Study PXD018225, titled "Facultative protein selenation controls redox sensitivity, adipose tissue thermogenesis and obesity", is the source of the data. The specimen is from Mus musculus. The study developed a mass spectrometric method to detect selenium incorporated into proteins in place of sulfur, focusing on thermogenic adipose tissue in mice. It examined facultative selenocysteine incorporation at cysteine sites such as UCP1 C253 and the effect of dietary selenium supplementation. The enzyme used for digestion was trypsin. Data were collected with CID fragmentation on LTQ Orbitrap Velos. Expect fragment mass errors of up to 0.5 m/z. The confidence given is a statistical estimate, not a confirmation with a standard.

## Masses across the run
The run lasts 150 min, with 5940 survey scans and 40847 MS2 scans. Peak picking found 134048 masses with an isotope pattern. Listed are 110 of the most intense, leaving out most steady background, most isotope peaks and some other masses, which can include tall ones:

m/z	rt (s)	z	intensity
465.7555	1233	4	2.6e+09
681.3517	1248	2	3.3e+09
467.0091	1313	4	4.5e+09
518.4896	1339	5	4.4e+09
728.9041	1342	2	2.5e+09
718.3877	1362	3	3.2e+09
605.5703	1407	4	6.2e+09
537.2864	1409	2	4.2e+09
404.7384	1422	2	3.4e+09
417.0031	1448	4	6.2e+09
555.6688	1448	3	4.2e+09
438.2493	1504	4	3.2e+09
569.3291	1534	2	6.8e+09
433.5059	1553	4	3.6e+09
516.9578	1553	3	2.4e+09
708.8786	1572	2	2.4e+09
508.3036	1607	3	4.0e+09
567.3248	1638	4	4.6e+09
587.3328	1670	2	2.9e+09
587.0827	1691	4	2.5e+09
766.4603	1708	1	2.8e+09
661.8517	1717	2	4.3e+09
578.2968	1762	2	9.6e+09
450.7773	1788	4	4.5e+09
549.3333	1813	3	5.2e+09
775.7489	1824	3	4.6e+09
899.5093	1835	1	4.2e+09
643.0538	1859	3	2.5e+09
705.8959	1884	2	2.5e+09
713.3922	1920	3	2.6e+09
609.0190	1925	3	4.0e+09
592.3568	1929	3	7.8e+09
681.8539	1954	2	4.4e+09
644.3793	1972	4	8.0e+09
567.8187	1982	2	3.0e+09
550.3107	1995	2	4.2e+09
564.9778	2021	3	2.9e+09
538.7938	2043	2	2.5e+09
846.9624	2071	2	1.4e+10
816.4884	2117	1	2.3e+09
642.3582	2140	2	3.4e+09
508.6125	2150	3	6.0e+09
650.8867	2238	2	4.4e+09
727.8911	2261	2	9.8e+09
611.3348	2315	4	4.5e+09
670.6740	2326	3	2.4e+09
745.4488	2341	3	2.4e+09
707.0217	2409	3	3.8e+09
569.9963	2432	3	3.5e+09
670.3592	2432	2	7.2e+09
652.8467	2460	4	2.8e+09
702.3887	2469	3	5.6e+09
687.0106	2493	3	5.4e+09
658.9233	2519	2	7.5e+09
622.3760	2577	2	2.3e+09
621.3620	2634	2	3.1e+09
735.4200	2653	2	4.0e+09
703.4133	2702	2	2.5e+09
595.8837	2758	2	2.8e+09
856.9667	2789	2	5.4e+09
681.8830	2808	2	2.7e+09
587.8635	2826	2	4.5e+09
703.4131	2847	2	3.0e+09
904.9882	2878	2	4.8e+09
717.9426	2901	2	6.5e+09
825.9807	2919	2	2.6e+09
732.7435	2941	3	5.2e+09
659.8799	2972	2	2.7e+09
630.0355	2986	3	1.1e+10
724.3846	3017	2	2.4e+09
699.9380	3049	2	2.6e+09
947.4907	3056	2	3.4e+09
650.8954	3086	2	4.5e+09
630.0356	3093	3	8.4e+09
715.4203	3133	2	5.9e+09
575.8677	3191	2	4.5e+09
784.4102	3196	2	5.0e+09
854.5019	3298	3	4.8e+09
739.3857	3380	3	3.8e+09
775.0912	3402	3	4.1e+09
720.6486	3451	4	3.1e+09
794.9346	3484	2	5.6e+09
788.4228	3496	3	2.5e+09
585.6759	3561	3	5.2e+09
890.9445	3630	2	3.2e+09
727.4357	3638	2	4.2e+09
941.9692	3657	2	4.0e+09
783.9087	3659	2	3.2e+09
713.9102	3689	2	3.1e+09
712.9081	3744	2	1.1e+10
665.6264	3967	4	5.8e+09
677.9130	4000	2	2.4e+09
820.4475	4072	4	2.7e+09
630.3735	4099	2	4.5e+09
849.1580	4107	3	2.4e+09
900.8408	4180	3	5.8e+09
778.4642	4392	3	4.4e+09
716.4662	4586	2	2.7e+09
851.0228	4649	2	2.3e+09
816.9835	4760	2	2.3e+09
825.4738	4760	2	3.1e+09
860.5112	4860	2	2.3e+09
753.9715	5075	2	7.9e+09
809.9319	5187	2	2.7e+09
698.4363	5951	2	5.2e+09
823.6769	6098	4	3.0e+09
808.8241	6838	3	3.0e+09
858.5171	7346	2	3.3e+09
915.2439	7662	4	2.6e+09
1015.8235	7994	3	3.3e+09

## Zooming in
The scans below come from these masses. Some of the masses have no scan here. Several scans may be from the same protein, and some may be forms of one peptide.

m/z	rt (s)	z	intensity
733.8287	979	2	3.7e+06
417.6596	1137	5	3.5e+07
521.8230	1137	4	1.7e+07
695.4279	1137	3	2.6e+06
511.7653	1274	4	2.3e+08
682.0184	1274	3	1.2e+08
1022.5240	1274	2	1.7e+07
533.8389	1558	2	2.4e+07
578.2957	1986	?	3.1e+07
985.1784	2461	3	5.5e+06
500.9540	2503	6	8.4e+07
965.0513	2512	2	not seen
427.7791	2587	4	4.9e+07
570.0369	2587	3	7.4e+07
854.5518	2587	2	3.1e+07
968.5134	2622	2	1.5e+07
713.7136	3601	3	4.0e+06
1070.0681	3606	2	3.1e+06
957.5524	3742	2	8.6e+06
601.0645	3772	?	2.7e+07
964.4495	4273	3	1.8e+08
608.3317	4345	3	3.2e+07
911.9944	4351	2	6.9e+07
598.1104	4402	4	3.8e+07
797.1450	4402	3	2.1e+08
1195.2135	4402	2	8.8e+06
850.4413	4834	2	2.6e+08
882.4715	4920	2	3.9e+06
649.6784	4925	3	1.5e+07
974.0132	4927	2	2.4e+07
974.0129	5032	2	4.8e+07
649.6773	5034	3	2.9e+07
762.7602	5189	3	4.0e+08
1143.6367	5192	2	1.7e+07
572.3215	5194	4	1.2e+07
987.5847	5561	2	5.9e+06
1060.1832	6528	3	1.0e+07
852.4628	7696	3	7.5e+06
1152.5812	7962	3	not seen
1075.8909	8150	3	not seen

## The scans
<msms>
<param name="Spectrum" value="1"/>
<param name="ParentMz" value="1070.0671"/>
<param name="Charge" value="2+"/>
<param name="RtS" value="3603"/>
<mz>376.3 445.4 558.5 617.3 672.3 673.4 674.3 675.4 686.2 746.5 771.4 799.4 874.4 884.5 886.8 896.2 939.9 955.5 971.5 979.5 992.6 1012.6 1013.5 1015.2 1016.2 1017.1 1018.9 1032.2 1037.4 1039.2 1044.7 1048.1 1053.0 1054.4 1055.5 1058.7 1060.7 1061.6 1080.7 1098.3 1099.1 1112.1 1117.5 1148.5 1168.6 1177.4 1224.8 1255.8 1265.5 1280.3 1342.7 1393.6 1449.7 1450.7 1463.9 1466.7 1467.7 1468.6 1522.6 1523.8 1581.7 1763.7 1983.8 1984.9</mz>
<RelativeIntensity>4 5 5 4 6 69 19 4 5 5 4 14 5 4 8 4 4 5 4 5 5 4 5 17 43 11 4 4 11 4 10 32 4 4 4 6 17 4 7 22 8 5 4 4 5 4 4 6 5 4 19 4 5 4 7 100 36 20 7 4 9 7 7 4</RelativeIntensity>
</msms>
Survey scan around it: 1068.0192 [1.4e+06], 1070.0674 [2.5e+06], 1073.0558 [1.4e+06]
Fragment annotation: y1+ = 376.3, y3+ = 617.3, b4+ = 673.4, b4+ 13C = 674.3, y4+ = 746.5, y5+ = 874.4, b6+ = 884.5, b7+ = 971.5, y6+ = 1037.4, prec-H2O++ = 1060.7, y7+ = 1168.6, y8+ = 1255.8, b9+ = 1265.5, b10+ = 1393.6, y10-NH3+ = 1449.7, y10-NH3+ 13C = 1450.7, y10+ = 1466.7, y10+ 13C = 1467.7, b11+ = 1522.6, b11+ 13C = 1523.8, y11+ = 1581.7, b13+ = 1763.7
Match: [+229.1629]-SQLDPNSMYQELQK[+229.1629]
Est. probability: 0.99
Alternative assignments: nothing close
From: Long-chain fatty acid transport protein 1 (Slc27a1, Q60714)

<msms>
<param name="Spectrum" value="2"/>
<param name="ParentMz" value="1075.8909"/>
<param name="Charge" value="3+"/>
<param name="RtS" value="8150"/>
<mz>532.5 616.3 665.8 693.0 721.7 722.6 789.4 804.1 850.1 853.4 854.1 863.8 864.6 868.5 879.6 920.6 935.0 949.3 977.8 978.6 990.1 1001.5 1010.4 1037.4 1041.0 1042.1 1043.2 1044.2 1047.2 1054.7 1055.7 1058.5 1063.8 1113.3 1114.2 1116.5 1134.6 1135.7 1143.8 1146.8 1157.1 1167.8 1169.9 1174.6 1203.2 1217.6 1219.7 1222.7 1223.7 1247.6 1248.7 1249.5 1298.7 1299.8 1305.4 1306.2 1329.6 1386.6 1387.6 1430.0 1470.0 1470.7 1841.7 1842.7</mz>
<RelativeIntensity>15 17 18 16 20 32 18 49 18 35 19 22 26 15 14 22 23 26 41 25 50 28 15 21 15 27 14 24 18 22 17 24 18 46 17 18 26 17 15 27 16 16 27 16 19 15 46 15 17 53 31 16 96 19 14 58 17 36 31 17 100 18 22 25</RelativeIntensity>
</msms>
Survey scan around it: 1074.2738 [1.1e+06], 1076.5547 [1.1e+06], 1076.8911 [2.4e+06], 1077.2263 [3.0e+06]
Fragment annotation: b7++ = 532.5, b10++ = 693.0, b11++ or y20+++ = 721.7, y6+ = 789.4, b13++ = 863.8, y15++ = 864.6, b5+ = 879.6, b14++ = 920.6, b15++ = 949.3, b16++ = 977.8, y18++ = 990.1, y8+ = 1001.5, b19++ = 1113.3, y9+ = 1116.5, b8+ = 1134.6, b8+ 13C = 1135.7, b20++ = 1169.9, y23++ = 1223.7, b9+ = 1247.6, b9+ 13C = 1248.7, y12+ = 1329.6, y13+ = 1386.6, y13+ 13C = 1387.6, b25++ = 1470.0, y17+ = 1841.7, y17+ 13C = 1842.7
Match: C[+125.0477]PK[+229.1629]PVIAAIHGGC[+125.0477]IGGGVDLVSAC[+125.0477]DIR
Est. probability: 0.99
Alternative assignments: nothing close
From: Delta(3,5)-Delta(2,4)-dienoyl-CoA isomerase, mitochondrial (Ech1, O35459)

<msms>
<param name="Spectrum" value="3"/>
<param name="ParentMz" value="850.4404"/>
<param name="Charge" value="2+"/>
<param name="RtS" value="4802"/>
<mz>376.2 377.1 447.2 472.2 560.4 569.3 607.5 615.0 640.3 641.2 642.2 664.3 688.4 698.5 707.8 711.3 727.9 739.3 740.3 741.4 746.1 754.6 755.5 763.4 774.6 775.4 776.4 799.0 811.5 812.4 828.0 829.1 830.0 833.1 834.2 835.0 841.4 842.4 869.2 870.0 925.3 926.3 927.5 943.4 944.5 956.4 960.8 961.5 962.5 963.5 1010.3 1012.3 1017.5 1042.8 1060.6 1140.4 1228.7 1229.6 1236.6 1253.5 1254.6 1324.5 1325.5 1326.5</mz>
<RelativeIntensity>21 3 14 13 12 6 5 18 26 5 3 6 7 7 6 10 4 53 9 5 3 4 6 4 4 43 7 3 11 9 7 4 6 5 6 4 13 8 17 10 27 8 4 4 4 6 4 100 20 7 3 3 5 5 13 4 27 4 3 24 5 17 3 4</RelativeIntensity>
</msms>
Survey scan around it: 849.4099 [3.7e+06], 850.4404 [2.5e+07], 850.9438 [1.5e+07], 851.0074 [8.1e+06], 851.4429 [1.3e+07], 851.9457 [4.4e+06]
Fragment annotation: y1+ = 376.2, y1+ 13C = 377.1, y2+ = 447.2, b3+ or y6-H2O++ = 472.2, y3+ = 560.4, y9++ = 615.0, b5+ = 640.3, b5+ 13C = 641.2, y4+ = 688.4, a6+ = 711.3, b6+ = 739.3, b6+ 13C = 740.3, y5+ = 775.4, y5+ 13C = 776.4, prec-H2O++ = 841.4, b7+ = 925.3, b7+ 13C = 926.3, y6-H2O+ = 943.4, y6-NH3+ = 944.5, y6+ = 961.5, y6+ 13C = 962.5, b8+ = 1012.3, y7+ = 1060.6, b9+ = 1140.4, y9+ = 1228.7, y9+ 13C = 1229.6, b10-NH3+ = 1236.6, b10+ = 1253.5, b10+ 13C = 1254.6, b11+ = 1324.5, b11+ 13C = 1325.5
Match: C[+125.0477]NEPAVWSQLAK[+229.1629]
Est. probability: 0.99
Alternative assignments: nothing close
From: Clathrin heavy chain 1 (Cltc, Q68FD5)

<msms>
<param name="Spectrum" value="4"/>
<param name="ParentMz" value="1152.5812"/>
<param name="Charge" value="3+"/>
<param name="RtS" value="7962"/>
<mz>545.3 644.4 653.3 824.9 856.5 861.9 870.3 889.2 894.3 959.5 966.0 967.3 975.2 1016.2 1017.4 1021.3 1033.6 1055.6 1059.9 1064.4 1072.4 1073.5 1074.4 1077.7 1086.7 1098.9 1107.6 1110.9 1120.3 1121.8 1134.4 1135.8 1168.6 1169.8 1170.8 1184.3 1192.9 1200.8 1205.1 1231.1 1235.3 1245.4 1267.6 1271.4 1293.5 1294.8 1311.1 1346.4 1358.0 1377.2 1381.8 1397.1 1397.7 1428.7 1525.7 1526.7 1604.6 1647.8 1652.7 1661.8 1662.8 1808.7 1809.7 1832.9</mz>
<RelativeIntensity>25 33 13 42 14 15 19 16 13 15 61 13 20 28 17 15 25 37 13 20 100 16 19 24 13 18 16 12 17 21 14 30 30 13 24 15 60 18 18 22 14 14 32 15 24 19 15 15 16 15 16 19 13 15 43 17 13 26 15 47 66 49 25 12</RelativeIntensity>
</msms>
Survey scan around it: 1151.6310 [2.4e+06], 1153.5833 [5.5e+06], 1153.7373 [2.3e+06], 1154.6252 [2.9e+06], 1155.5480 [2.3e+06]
Fragment annotation: y15++ = 824.9, y7+ = 870.3, y16++ = 889.2, b6+ = 959.5, y18++ = 966.0, b7+ = 1072.4, b7+ 13C = 1073.5, y10+ = 1168.6, y10+ 13C = 1169.8, y21++ = 1192.9, y11+ = 1267.6, b21++ = 1293.5, b9+ = 1397.7, b10+ = 1525.7, b10+ 13C = 1526.7, b11-H2O+ = 1604.6, y15+ = 1647.8, b12-H2O+ = 1661.8, b13+ = 1808.7, b13+ 13C = 1809.7
Match: [+229.1629]-DSEGLC[+125.0477]IPC[+125.0477]QPGEPGLLVGQINQQDPLR
Est. probability: 0.90
Alternative assignments: nothing close
From: Long-chain fatty acid transport protein 1 (Slc27a1, Q60714)

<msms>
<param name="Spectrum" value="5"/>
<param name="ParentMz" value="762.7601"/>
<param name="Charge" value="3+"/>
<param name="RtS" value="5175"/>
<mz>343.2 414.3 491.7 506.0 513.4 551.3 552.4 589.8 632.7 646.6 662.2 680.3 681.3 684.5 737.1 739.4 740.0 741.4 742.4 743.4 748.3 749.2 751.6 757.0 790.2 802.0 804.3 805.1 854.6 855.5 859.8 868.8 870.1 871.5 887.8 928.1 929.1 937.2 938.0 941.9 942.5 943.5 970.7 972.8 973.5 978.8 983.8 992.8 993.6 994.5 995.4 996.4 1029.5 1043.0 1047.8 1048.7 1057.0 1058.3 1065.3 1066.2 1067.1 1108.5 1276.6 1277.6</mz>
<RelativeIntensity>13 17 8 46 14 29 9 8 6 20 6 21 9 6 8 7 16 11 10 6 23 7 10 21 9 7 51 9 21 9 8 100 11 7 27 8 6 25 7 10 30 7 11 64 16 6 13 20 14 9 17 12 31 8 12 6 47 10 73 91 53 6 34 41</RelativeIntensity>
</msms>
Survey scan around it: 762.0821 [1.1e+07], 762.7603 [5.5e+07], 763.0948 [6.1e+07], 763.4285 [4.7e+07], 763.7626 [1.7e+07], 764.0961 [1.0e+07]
Fragment annotation: b1+ = 343.2, b2+ = 414.3, b8++ = 506.0, b3+ = 513.4, y4+ = 551.3, b10++ = 589.8, b11++ = 646.6, y5-H2O+ = 662.2, y5+ = 680.3, y5+ 13C = 681.3, b5+ = 684.5, b12++ = 739.4, b6+ = 741.4, prec-H2O+++ = 757.0, y13++ = 802.0, b13++ = 804.3, b7+ = 854.6, b7+ 13C = 855.5, b14++ = 868.8, y15++ = 887.8, y16-H2O++ = 928.1, y16++ = 937.2, b15++ = 942.5, y17++ = 972.8, b16++ = 992.8, b8-NH3+ = 993.6, b8-NH3+ 13C = 994.5, y7+ = 995.4, y7+ 13C = 996.4, b17-H2O++ = 1047.8, b17++ = 1057.0, y8+ = 1108.5, y10+ = 1276.6
Match: [+229.1629]-LAVGNGLRPAIWEEFTQR
Est. probability: 0.99
Alternative assignments: nothing close
From: Long-chain fatty acid transport protein 1 (Slc27a1, Q60714)

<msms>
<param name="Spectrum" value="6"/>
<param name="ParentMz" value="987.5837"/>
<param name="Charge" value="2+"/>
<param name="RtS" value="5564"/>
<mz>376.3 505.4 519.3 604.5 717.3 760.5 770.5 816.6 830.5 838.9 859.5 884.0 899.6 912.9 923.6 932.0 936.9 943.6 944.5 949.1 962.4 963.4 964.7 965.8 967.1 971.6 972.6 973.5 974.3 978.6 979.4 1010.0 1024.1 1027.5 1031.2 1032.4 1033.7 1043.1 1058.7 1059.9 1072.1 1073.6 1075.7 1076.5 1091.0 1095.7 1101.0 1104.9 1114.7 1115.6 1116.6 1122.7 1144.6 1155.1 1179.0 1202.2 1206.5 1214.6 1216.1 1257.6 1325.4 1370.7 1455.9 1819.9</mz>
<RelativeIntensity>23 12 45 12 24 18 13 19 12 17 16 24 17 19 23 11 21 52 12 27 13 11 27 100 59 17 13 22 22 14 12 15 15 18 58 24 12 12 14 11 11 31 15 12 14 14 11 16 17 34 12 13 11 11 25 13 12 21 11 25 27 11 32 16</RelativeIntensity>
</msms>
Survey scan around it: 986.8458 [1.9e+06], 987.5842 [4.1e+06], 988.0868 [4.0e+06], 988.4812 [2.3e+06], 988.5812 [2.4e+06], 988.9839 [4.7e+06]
Fragment annotation: y1+ = 376.3, y2+ = 505.4, b3+ = 519.3, y3+ = 604.5, y4+ = 717.3, b5+ = 760.5, y5+ = 830.5, b6+ = 859.5, y6+ = 943.6, y6+ 13C = 944.5, prec-H2O++ = 978.6, b8+ = 1031.2, b8+ 13C = 1032.4, y7+ = 1058.7, y8+ = 1115.6, y8+ 13C = 1116.6, b9+ = 1144.6, y9+ = 1214.6, b10+ = 1257.6, b11+ = 1370.7, y11+ = 1455.9
Match: [+229.1629]-SSDIQVGDLIIVEK[+229.1629]
Est. probability: 0.99
Alternative assignments: nothing close
From: Probable phospholipid-transporting ATPase IIB (Atp9b, P98195)

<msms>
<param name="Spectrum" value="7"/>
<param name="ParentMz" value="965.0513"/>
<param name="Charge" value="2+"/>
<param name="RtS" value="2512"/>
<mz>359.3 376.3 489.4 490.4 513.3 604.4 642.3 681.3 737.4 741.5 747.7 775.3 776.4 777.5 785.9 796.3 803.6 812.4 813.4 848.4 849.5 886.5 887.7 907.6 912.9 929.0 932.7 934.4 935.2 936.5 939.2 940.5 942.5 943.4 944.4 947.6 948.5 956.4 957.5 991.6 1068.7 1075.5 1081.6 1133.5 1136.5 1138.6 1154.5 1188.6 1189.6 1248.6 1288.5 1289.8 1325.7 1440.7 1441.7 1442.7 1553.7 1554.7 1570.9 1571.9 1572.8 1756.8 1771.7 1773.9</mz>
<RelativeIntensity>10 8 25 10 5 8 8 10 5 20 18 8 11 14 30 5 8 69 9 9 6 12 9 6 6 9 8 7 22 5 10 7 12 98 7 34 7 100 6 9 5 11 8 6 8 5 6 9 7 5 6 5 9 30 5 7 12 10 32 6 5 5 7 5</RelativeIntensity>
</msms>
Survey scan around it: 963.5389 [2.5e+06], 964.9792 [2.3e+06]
Fragment annotation: b1+ or y1-NH3+ = 359.3, y1+ = 376.3, y2+ = 489.4, y2+ 13C = 490.4, y3+ = 604.4, y10++ = 737.4, y4+ = 741.5, y11++ = 785.9, b5+ = 848.4, b5+ 13C = 849.5, b6-H2O+ = 943.4, prec-H2O++ = 956.4, b7+ = 1075.5, y7+ = 1081.6, b8+ = 1188.6, b8+ 13C = 1189.6, b9+ = 1325.7, b10+ = 1440.7, b10+ 13C = 1441.7, b11+ = 1553.7, b11+ 13C = 1554.7, y11+ = 1570.9, y11+ 13C = 1571.9
Match: [+229.1629]-EPTYQLNIHDIK[+229.1629]
Est. probability: 0.99
Alternative assignments: nothing close
From: E3 ubiquitin-protein ligase UBR4 (Ubr4, A2AN08)

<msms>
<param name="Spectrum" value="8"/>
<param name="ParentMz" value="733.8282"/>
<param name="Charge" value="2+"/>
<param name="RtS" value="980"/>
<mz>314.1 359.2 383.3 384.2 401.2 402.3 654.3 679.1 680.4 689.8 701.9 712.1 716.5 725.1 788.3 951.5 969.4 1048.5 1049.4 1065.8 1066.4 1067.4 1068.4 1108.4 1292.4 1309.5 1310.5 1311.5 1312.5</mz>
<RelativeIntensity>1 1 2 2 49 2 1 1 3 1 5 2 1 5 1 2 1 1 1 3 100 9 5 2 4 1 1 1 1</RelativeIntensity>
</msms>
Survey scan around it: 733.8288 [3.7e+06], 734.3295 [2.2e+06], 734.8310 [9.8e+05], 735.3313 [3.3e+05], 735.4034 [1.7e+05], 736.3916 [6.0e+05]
Fragment annotation: y3-NH3+ = 384.2, y3+ = 401.2, y3+ 13C = 402.3, b4+ = 788.3, b6+ = 1066.4, b6+ 13C = 1067.4, b8+ = 1292.4
Match: [+229.1629]-ESNC[+125.0477]YDPER
Est. probability: 0.99
Alternative assignments: nothing close
From: Clathrin heavy chain 1 (Cltc, Q68FD5)

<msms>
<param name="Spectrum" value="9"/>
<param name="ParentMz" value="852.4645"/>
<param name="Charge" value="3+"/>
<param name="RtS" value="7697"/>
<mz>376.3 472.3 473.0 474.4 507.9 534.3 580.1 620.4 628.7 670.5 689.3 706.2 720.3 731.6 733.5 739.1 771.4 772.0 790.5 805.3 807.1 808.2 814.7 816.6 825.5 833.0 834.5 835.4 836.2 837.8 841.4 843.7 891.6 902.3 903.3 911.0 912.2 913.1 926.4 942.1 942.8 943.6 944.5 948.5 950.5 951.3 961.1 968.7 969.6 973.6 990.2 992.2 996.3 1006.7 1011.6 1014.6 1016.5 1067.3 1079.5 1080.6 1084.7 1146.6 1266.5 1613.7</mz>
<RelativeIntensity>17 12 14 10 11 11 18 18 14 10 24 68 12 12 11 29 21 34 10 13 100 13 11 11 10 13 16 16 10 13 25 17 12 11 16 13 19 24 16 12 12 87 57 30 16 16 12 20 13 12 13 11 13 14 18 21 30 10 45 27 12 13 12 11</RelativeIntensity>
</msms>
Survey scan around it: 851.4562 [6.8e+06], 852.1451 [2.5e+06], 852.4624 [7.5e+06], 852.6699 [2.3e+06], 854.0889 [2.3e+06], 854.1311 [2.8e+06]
Fragment annotation: y1+ = 376.3, y6++ = 472.3, y7++ = 507.9, y3+ = 620.4, b9++ = 670.5, b10++ = 706.2, y4+ = 733.5, y11++ = 739.1, b11++ = 771.4, b12++ = 807.1, b5+ = 835.4, b14++ = 912.2, y6+ = 943.6, y6+ 13C = 944.5, b6+ = 948.5, b15++ = 968.7, y7+ = 1014.6, b7+ = 1079.5, b7+ 13C = 1080.6
Match: [+229.1629]-SLQNYIMPYAMAPILDEK[+229.1629]
Est. probability: 0.99
Alternative assignments: nothing close
From: Small subunit processome component 20 homolog (Utp20, Q5XG71)

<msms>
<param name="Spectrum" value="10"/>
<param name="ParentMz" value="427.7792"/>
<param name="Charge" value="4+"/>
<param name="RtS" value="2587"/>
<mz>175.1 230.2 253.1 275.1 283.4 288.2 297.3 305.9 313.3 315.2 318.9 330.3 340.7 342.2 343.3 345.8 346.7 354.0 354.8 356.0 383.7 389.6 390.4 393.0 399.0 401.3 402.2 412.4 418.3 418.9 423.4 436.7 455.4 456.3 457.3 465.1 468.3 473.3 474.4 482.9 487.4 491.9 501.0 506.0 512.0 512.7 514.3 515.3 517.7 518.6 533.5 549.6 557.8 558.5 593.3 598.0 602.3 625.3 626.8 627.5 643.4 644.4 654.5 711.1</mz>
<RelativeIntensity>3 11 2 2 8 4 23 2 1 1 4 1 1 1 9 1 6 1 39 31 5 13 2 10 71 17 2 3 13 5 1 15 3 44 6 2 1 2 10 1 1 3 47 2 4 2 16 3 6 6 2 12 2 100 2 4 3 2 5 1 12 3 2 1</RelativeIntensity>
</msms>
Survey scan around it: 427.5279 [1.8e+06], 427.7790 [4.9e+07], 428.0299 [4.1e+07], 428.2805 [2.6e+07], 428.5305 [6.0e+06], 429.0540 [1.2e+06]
Fragment annotation: y1+ = 175.1, y2+ = 288.2, b3++ = 297.3, b1+ = 343.3, b4++ = 354.8, b6+++ = 399.0, y3+ = 401.3, y3+ 13C = 402.2, y8+++ = 418.3, b7+++ = 436.7, b2+ = 456.3, b2+ 13C = 457.3, b8+++ = 474.4, y6++ = 501.0, y4+ = 514.3, y4+ 13C = 515.3, y7++ = 558.5, b6++ = 598.0, y8++ = 626.8, y5+ = 643.4, y5+ 13C = 644.4
Match: [+229.1629]-LLHDK[+229.1629]ELLLR
Est. probability: 0.99
Alternative assignments: nothing close
From: NAD-dependent protein deacetylase sirtuin-3 (Sirt3, Q8R104)

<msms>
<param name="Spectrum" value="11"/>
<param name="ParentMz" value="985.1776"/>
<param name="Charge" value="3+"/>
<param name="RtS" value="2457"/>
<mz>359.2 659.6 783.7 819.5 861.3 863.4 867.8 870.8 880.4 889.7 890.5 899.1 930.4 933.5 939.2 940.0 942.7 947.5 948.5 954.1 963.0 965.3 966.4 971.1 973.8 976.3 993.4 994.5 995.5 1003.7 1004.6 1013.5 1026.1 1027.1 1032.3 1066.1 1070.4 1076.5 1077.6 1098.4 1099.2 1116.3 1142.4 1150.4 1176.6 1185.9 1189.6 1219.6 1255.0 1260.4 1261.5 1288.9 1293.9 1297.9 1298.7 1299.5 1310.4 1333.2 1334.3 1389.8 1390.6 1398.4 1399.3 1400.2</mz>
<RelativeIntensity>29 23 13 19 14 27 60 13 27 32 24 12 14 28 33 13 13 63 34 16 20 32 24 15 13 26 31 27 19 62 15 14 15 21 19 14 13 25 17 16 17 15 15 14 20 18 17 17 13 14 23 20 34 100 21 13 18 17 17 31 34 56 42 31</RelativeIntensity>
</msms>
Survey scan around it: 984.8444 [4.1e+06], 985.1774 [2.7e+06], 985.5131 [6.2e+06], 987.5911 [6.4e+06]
Fragment annotation: y3+ = 359.2, y14++ = 867.8, b5+ = 880.4, b11++ = 889.7, y8+ = 890.5, y9-NH3+ or b12-NH3++ = 930.4, b12++ = 939.2, y9+ = 947.5, y9+ 13C = 948.5, b6+ = 993.4, b13++ = 1003.7, b14++ = 1032.3, y10+ = 1076.5, y10+ 13C = 1077.6, b16++ = 1116.3, b17++ = 1189.6, b8+ = 1219.6, y21++ = 1293.9, b19++ = 1297.9, b20++ = 1333.2, b21++ = 1389.8
Match: [+229.1629]-HC[+125.0477]NNGIPENSK[+229.1629]VEGPAFTDAIR picked at isotope +1
Est. probability: 0.98
Alternative assignments: nothing close
From: Protein Niban 2 (Niban2, Q8R1F1)

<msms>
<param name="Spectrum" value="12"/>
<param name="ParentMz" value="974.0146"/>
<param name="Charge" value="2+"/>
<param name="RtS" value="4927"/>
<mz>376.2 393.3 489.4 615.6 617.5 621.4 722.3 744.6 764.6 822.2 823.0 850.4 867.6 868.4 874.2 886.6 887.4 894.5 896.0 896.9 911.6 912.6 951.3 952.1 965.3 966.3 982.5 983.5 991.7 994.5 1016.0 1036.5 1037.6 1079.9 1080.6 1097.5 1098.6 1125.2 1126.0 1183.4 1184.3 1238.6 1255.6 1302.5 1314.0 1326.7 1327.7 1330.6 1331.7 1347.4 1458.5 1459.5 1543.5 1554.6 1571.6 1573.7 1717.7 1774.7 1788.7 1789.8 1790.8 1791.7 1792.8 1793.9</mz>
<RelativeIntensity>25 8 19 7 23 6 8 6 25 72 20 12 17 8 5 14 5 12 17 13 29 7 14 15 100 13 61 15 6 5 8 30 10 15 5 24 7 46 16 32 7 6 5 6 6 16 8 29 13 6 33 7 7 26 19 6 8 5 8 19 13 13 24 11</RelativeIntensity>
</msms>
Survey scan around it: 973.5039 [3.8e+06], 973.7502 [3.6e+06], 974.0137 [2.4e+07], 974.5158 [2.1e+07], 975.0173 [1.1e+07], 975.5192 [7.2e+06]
Fragment annotation: y1+ = 376.2, b1+ = 393.3, y2+ = 489.4, y3+ = 617.5, b2+ = 621.4, b3+ = 722.3, y4+ = 764.6, b4+ = 850.4, y5-NH3+ = 894.5, y5+ = 911.6, y5+ 13C = 912.6, y6+ = 982.5, y6+ 13C = 983.5, b6+ = 1036.5, b6+ 13C = 1037.6, y7-NH3+ = 1080.6, y7+ = 1097.5, y7+ 13C = 1098.6, b7+ = 1183.4, b7+ 13C = 1184.3, a8+ = 1302.5, y9+ = 1326.7, y9+ 13C = 1327.7, b8+ = 1330.6, b8+ 13C = 1331.7, b9+ = 1458.5, b9+ 13C = 1459.5, y10+ or b10-NH3+ = 1554.6, b10+ = 1571.6
Match: [+229.1629]-YC[+125.0477]TQDAFFQIK[+229.1629]
Est. probability: 0.99
Alternative assignments: nothing close
From: Delta(3,5)-Delta(2,4)-dienoyl-CoA isomerase, mitochondrial (Ech1, O35459)

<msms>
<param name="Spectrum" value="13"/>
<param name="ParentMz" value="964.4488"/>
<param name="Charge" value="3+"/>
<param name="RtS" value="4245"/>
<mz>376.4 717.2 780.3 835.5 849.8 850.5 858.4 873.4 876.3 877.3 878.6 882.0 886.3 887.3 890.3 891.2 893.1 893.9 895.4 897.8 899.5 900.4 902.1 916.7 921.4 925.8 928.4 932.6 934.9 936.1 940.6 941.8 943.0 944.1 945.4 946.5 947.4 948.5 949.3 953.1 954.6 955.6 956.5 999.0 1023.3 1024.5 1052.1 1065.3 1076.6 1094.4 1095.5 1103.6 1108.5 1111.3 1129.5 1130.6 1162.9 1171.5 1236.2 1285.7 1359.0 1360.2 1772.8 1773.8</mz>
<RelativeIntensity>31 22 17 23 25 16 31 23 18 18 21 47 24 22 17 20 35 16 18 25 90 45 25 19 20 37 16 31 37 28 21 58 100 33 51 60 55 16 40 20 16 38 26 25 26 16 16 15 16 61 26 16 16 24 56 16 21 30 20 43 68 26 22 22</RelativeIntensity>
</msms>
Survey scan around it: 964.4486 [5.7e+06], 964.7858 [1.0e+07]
Fragment annotation: y6+ = 780.3, b13++ = 849.8, b5+ = 858.4, y15++ = 882.0, b14-H2O++ = 890.3, y7+ = 895.4, b14++ = 899.5, y16++ or b15-H2O++ = 925.8, b15++ = 934.9, b6+ = 945.4, b16++ = 999.0, y8+ = 1023.3, y8+ 13C = 1024.5, y9-H2O+ = 1076.6, y9+ = 1094.4, y9+ 13C = 1095.5, b8+ = 1129.5, b8+ 13C = 1130.6, b19++ = 1171.5, b20++ = 1236.2, b21++ = 1285.7, b22++ = 1359.0
Match: [+229.1629]-VGC[+125.0477]DESPSPSEQQVAQDTEEVFR
Est. probability: 0.90
Alternative assignments: nothing close
From: Bcl-2 homologous antagonist/killer (Bak1, O08734)

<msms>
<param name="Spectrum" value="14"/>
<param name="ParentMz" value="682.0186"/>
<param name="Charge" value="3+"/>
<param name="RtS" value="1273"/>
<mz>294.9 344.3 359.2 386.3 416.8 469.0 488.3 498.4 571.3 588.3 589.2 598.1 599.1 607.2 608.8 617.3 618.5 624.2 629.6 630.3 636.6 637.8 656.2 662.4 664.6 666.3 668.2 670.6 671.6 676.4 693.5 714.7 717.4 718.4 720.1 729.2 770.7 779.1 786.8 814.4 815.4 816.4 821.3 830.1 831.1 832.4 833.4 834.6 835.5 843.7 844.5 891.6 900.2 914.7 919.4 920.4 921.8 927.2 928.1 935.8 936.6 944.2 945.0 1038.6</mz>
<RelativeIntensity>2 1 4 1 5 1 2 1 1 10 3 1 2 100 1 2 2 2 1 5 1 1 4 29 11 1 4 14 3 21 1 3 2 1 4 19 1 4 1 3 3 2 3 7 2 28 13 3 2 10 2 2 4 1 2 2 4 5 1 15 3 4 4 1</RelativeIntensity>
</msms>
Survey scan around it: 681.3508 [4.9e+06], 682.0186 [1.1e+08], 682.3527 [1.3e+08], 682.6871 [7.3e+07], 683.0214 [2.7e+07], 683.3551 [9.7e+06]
Fragment annotation: b3++ = 294.9, b5++ = 416.8, b3+ = 588.3, b3+ 13C = 589.2, y9++ = 607.2, y5+ = 617.3, y10++ = 664.6, prec-H2O+++ = 676.4, y11++ = 729.2, b10++ = 779.1, b5-H2O+ = 814.4, b5-NH3+ = 815.4, b5-NH3+ 13C = 816.4, y13++ = 830.1, b5+ = 832.4, b5+ 13C = 833.4, b11++ = 843.7, b12++ = 900.2, b13++ = 935.8
Match: [+229.1629]-RSDEDYLYREELAR
Est. probability: 0.99
Alternative assignments: nothing close
From: NADPH--cytochrome P450 reductase (Por, P37040)

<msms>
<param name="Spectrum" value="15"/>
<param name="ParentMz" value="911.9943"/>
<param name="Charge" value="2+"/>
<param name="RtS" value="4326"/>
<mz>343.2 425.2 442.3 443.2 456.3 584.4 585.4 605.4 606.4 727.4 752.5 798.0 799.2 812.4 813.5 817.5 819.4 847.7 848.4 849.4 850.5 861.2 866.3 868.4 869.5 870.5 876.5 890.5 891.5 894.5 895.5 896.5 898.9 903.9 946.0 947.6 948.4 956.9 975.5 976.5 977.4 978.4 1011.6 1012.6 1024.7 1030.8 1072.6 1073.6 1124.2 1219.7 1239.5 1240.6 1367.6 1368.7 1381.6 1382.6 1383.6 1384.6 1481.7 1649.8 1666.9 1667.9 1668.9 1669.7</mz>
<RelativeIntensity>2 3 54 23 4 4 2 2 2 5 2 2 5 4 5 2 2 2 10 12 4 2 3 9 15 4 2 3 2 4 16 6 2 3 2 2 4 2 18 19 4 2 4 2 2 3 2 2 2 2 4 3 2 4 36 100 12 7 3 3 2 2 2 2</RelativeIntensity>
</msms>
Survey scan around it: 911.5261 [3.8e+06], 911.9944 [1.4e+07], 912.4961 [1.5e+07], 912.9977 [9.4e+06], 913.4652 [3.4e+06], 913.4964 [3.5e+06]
Fragment annotation: b1+ = 343.2, y4+ = 442.3, b2+ = 456.3, b3+ = 584.4, b4+ = 812.4, y8+ = 848.4, a5+ = 947.6, b5+ = 975.5, y9+ = 1011.6, y9+ 13C = 1012.6, b6+ = 1072.6, y10+ = 1239.5, y10+ 13C = 1240.6, b9+ = 1381.6
Match: [+229.1629]-LLQC[+125.0477]YPPPDPAVR
Est. probability: 0.99
Alternative assignments: nothing close
From: AP-2 complex subunit alpha-2 (Ap2a2, P17427)

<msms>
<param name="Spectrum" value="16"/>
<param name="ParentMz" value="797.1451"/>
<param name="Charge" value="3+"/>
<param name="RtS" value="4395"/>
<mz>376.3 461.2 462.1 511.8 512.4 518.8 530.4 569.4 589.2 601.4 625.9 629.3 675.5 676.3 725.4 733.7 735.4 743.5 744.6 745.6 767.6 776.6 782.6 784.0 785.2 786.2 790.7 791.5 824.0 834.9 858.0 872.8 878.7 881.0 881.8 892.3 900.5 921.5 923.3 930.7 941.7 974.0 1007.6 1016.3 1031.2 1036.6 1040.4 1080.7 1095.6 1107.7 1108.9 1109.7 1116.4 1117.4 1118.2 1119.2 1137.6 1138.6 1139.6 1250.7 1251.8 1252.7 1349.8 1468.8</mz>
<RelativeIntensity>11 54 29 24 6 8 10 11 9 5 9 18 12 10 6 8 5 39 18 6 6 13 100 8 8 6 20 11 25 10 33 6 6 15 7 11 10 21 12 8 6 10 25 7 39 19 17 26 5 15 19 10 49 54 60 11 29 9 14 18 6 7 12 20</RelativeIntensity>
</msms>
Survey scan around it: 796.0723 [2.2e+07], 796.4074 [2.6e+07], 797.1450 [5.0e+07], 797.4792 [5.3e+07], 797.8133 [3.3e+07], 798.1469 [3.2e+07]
Fragment annotation: y1+ = 376.3, y4++ = 461.2, y5++ = 518.8, b3+ = 530.4, y6++ = 569.4, a4+ = 601.4, y7++ = 625.9, b4+ = 629.3, y8++ = 675.5, b5+ = 743.5, b5+ 13C = 744.6, y11++ = 824.0, y12++ = 881.0, y4+ = 921.5, y13++ = 930.7, b7+ = 941.7, y14++ = 974.0, b15++ = 1007.6, y15++ = 1031.2, y5+ = 1036.6, b8+ = 1040.4, y6+ = 1137.6, y6+ 13C = 1138.6, b9+ = 1139.6, y7+ = 1250.7, y7+ 13C = 1251.8, b10+ = 1252.7, y8+ = 1349.8, b12+ = 1468.8
Match: [+229.1629]-VNSVNPTVVLTDMGK[+229.1629]K[+229.1629]
Est. probability: 0.99
Alternative assignments: nothing close
From: Carbonyl reductase [NADPH] 2 (Cbr2, P08074)

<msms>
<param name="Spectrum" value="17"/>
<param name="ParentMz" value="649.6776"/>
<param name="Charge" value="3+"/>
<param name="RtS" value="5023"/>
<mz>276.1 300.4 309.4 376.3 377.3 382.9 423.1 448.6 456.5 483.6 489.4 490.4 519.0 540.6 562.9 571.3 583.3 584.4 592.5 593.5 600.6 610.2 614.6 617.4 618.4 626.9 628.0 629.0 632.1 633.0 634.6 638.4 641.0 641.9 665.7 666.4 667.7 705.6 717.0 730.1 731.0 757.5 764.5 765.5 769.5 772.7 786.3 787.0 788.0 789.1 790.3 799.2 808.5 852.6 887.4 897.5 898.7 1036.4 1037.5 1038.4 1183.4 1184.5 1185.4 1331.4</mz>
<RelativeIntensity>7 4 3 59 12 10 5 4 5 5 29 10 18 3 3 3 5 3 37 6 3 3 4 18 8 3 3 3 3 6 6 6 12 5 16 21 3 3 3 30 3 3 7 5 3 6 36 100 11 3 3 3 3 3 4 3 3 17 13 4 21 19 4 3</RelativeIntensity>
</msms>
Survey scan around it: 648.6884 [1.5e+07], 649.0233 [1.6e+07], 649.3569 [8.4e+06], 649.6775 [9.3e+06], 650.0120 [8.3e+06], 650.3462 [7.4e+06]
The same neutral mass as scan 12, at another charge, but 2 min later. Recurring here: scan 12's b6+, b7+, y1+, y2+, y3+ and y4+.
Fragment annotation: y1+ = 376.3, y1+ 13C = 377.3, y4++ = 382.9, y5++ = 456.5, y2+ = 489.4, y2+ 13C = 490.4, b6++ = 519.0, b7-H2O++ = 583.3, b7++ = 592.5, y3+ = 617.4, y3+ 13C = 618.4, b8++ = 665.7, b9++ = 730.1, y4+ = 764.5, b10++ = 786.3, b6+ = 1036.4, b6+ 13C = 1037.5, b7+ = 1183.4, b7+ 13C = 1184.5
Match: [+229.1629]-YC[+125.0477]TQDAFFQIK[+229.1629]
Est. probability: 0.99
Alternative assignments: nothing close
From: Delta(3,5)-Delta(2,4)-dienoyl-CoA isomerase, mitochondrial (Ech1, O35459)

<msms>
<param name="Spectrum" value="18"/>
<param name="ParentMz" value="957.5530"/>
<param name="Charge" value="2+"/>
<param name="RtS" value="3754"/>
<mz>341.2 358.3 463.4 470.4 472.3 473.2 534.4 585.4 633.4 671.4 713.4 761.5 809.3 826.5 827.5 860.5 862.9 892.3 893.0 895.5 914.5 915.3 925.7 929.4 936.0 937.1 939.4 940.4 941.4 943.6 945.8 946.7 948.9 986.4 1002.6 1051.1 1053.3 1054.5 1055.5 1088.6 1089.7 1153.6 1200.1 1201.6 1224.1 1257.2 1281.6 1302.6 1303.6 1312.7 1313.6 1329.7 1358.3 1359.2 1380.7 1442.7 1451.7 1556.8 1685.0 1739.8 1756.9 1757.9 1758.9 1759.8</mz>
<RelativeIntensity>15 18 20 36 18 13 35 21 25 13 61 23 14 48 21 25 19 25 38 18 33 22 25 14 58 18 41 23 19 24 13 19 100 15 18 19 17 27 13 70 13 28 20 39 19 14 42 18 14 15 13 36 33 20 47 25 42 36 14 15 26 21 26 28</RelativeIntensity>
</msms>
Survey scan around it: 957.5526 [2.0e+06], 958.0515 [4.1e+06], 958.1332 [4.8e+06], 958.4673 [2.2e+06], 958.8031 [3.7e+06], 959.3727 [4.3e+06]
Fragment annotation: b1+ or y1-H2O+ = 358.3, y2+ = 463.4, b2+ = 472.3, y3+ = 534.4, b3+ = 585.4, y4+ = 633.4, b4+ = 713.4, y5+ = 761.5, b5-NH3+ = 809.3, b5+ = 826.5, b5+ 13C = 827.5, y6+ = 860.5, prec-H2O++ = 948.9, b6+ = 1054.5, b6+ 13C = 1055.5, y7+ = 1088.6, y7+ 13C = 1089.7, b7+ = 1153.6, y8+ = 1201.6, b8+ = 1281.6, y9-NH3+ = 1312.7, y9-NH3+ 13C = 1313.6, y9+ = 1329.7, b9+ = 1380.7, y10+ = 1442.7, b10+ = 1451.7, y11+ = 1556.8
Match: [+229.1629]-QNLQIC[+125.0477]VQVASK[+229.1629]
Est. probability: 0.99
Alternative assignments: nothing close
From: Clathrin heavy chain 1 (Cltc, Q68FD5)

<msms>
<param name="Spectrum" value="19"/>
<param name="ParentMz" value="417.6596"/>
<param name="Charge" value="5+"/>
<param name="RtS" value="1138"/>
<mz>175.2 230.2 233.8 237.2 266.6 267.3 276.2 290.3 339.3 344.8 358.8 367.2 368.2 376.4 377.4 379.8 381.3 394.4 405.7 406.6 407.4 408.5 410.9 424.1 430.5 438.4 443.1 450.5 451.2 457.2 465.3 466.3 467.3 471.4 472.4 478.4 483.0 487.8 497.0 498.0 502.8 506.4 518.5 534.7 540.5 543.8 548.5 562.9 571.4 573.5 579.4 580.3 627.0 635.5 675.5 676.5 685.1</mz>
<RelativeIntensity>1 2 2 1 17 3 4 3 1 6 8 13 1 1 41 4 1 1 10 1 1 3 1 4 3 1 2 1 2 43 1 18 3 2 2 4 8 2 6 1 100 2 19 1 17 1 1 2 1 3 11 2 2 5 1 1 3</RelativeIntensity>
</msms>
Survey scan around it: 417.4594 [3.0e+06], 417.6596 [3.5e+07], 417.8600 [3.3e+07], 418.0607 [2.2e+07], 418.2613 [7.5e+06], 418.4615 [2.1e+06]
Fragment annotation: b2++ = 233.8, y2++ = 266.6, b3++ = 290.3, b4++ = 358.8, b1+ = 367.2, b1+ 13C = 368.2, y4++ = 379.8, y9+++ = 457.2, b2+ = 466.3, b2+ 13C = 467.3, b6++ = 472.4, y10+++ = 502.8, b11+++ = 518.5, y11+++ = 540.5, b3+ = 579.4, b3+ 13C = 580.3, y8++ = 635.5, y9++ = 685.1
Match: [+229.1629]-HVLHVQLNRPEK[+229.1629]R
Est. probability: 0.99
Alternative assignments: nothing close
From: Delta(3,5)-Delta(2,4)-dienoyl-CoA isomerase, mitochondrial (Ech1, O35459)

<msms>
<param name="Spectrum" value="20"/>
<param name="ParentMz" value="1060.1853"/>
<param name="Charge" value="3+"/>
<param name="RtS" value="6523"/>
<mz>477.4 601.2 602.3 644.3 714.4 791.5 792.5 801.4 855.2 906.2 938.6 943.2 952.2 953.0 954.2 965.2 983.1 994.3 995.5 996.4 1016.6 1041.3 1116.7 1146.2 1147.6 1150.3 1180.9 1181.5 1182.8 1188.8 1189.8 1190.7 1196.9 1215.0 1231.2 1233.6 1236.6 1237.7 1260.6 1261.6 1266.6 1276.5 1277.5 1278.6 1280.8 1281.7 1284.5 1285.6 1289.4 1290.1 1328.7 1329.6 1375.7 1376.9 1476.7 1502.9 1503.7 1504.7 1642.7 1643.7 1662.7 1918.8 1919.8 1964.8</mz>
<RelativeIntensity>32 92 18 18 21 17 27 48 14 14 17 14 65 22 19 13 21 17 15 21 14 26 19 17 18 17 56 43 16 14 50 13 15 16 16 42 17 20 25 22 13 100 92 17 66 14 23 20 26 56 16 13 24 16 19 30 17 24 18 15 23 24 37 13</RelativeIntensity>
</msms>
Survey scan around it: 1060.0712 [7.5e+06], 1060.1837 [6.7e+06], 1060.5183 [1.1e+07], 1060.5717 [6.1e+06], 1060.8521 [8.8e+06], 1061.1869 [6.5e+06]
Fragment annotation: y4+ = 601.2, y4+ 13C = 602.3, y5+ = 714.4, b5+ = 792.5, y6+ = 801.4, y16++ = 952.2, y17++ or b8-H2O+ = 1016.6, b9+ = 1147.6, b20-H2O++ = 1180.9, b20++ = 1189.8, b21++ = 1233.6, y10+ = 1260.6, y10+ 13C = 1261.6, b10+ = 1276.5, b10+ 13C = 1277.5, b22-H2O++ = 1280.8, y11+ = 1375.7, y11+ 13C = 1376.9, b25++ or b12+ = 1502.9, b16+ = 1918.8
Match: [+229.1629]-AQFTDAGNLEPETSLDPQSFSLPTC[+125.0477]R
Est. probability: 0.90
Alternative assignments: nothing close
From: Centromere/kinetochore protein zw10 homolog (Zw10, O54692)

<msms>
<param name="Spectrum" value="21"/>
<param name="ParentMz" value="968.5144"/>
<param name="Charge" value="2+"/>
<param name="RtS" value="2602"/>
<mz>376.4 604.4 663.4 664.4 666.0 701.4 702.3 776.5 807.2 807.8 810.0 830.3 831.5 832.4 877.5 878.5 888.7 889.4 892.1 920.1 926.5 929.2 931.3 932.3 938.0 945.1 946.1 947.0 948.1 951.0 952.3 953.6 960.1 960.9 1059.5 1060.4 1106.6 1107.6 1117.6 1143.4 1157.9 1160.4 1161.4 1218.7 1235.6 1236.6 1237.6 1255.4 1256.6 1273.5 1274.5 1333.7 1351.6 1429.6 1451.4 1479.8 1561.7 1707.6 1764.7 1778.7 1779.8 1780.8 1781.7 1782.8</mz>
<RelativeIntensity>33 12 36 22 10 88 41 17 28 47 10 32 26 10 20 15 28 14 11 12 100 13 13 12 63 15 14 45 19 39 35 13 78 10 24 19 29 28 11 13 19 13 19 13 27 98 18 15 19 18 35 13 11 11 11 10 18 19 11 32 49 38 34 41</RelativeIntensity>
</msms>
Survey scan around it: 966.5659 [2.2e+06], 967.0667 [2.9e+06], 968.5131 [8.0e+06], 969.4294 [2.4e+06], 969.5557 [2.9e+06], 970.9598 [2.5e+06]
Fragment annotation: y1+ = 376.4, y4+ = 663.4, b3+ = 701.4, b3+ 13C = 702.3, y5+ = 776.5, b4+ = 830.3, y6+ = 877.5, b5+ = 931.3, b6+ = 1059.5, b6+ 13C = 1060.4, y8+ = 1106.6, b7-NH3+ = 1143.4, b7+ = 1160.4, y9-NH3+ = 1218.7, y9+ = 1235.6, b8-H2O+ = 1255.4, b8-NH3+ = 1256.6, b8+ = 1273.5, y10-NH3+ = 1333.7, b10-H2O+ = 1429.6
Match: [+229.1629]-C[+125.0477]QDETQTISSLK[+229.1629]
Est. probability: 0.99
Alternative assignments: nothing close
From: Epidermal growth factor receptor substrate 15-like 1 (Eps15l1, Q60902)

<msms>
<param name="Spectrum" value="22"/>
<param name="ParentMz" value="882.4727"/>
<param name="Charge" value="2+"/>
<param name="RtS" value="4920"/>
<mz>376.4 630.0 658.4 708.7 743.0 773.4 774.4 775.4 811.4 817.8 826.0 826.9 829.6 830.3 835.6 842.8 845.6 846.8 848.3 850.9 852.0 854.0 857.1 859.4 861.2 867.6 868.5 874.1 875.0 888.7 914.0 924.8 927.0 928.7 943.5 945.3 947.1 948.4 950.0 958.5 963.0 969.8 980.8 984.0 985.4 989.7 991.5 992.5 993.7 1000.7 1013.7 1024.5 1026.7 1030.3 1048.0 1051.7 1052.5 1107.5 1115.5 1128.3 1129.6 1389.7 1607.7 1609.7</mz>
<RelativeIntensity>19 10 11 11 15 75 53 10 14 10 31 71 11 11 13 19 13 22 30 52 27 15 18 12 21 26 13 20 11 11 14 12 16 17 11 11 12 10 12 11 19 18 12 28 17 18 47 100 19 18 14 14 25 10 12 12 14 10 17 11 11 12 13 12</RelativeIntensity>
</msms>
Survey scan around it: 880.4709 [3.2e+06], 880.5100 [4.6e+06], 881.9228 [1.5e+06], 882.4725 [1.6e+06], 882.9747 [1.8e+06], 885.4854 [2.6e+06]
Fragment annotation: y1+ = 376.4, b3+ = 658.4, b4+ = 773.4, y6+ = 991.5, b7+ = 1128.3
Match: [+229.1629]-TVC[+125.0477]DPEEFLK[+229.1629]
Est. probability: 0.90
Alternative assignments: nothing close
From: Rho guanine nucleotide exchange factor 6 (Arhgef6, Q8K4I3)

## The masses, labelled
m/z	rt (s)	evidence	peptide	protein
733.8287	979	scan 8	[+229.1629]-ESNC[+125.0477]YDPER	Cltc
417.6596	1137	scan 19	[+229.1629]-HVLHVQLNRPEK[+229.1629]R	Ech1
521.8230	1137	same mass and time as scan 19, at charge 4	[+229.1629]-HVLHVQLNRPEK[+229.1629]R	Ech1
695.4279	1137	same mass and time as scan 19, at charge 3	[+229.1629]-HVLHVQLNRPEK[+229.1629]R	Ech1
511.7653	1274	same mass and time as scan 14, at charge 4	[+229.1629]-RSDEDYLYREELAR	Por
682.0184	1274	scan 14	[+229.1629]-RSDEDYLYREELAR	Por
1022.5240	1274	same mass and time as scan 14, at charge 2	[+229.1629]-RSDEDYLYREELAR	Por
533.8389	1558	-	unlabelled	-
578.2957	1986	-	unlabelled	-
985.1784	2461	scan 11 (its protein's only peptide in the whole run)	[+229.1629]-HC[+125.0477]NNGIPENSK[+229.1629]VEGPAFTDAIR picked at isotope +1	Niban2 (rests on one peptide)
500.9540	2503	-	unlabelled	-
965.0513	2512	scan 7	[+229.1629]-EPTYQLNIHDIK[+229.1629]	Ubr4
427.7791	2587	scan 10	[+229.1629]-LLHDK[+229.1629]ELLLR	Sirt3
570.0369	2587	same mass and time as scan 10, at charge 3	[+229.1629]-LLHDK[+229.1629]ELLLR	Sirt3
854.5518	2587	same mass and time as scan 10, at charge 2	[+229.1629]-LLHDK[+229.1629]ELLLR	Sirt3
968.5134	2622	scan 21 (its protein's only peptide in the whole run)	[+229.1629]-C[+125.0477]QDETQTISSLK[+229.1629]	Eps15l1 (rests on one peptide)
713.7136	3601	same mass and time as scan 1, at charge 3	[+229.1629]-SQLDPNSMYQELQK[+229.1629]	Slc27a1
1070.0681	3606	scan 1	[+229.1629]-SQLDPNSMYQELQK[+229.1629]	Slc27a1
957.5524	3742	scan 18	[+229.1629]-QNLQIC[+125.0477]VQVASK[+229.1629]	Cltc
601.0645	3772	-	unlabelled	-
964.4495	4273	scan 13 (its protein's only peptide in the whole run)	[+229.1629]-VGC[+125.0477]DESPSPSEQQVAQDTEEVFR	Bak1 (rests on one peptide)
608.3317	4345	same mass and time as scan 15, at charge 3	[+229.1629]-LLQC[+125.0477]YPPPDPAVR	Ap2a2
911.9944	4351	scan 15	[+229.1629]-LLQC[+125.0477]YPPPDPAVR	Ap2a2
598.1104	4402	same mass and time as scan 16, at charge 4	[+229.1629]-VNSVNPTVVLTDMGK[+229.1629]K[+229.1629]	Cbr2
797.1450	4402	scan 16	[+229.1629]-VNSVNPTVVLTDMGK[+229.1629]K[+229.1629]	Cbr2
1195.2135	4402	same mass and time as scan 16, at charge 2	[+229.1629]-VNSVNPTVVLTDMGK[+229.1629]K[+229.1629]	Cbr2
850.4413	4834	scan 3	C[+125.0477]NEPAVWSQLAK[+229.1629]	Cltc
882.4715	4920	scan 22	[+229.1629]-TVC[+125.0477]DPEEFLK[+229.1629]	Arhgef6
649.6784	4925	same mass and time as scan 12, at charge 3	[+229.1629]-YC[+125.0477]TQDAFFQIK[+229.1629]	Ech1
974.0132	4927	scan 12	[+229.1629]-YC[+125.0477]TQDAFFQIK[+229.1629]	Ech1
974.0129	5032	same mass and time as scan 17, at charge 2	[+229.1629]-YC[+125.0477]TQDAFFQIK[+229.1629]	Ech1
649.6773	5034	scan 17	[+229.1629]-YC[+125.0477]TQDAFFQIK[+229.1629]	Ech1
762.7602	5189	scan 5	[+229.1629]-LAVGNGLRPAIWEEFTQR	Slc27a1
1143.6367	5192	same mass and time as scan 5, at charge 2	[+229.1629]-LAVGNGLRPAIWEEFTQR	Slc27a1
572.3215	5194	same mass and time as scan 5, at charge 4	[+229.1629]-LAVGNGLRPAIWEEFTQR	Slc27a1
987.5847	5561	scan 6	[+229.1629]-SSDIQVGDLIIVEK[+229.1629]	Atp9b
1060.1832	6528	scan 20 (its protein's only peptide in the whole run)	[+229.1629]-AQFTDAGNLEPETSLDPQSFSLPTC[+125.0477]R	Zw10 (rests on one peptide)
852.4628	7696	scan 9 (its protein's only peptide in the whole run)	[+229.1629]-SLQNYIMPYAMAPILDEK[+229.1629]	Utp20 (rests on one peptide)
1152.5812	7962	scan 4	[+229.1629]-DSEGLC[+125.0477]IPC[+125.0477]QPGEPGLLVGQINQQDPLR	Slc27a1
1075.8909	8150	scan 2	C[+125.0477]PK[+229.1629]PVIAAIHGGC[+125.0477]IGGGVDLVSAC[+125.0477]DIR	Ech1

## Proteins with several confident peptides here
- Scans 1, 4 and 5: 3 peptides of Long-chain fatty acid transport protein 1 (Slc27a1, Q60714). These scans cover residues 360-377, 434-461 and 561-574 of its 646 residues.
- Scans 2, 12, 17 and 19: 3 peptides of Delta(3,5)-Delta(2,4)-dienoyl-CoA isomerase, mitochondrial (Ech1, O35459). These scans cover residues 65-77 and 158-195 of its 327 residues.
- Scans 3, 8 and 18: 3 peptides of Clathrin heavy chain 1 (Cltc, Q68FD5). These scans cover residues 677-688, 750-758 and 1102-1113 of its 1675 residues.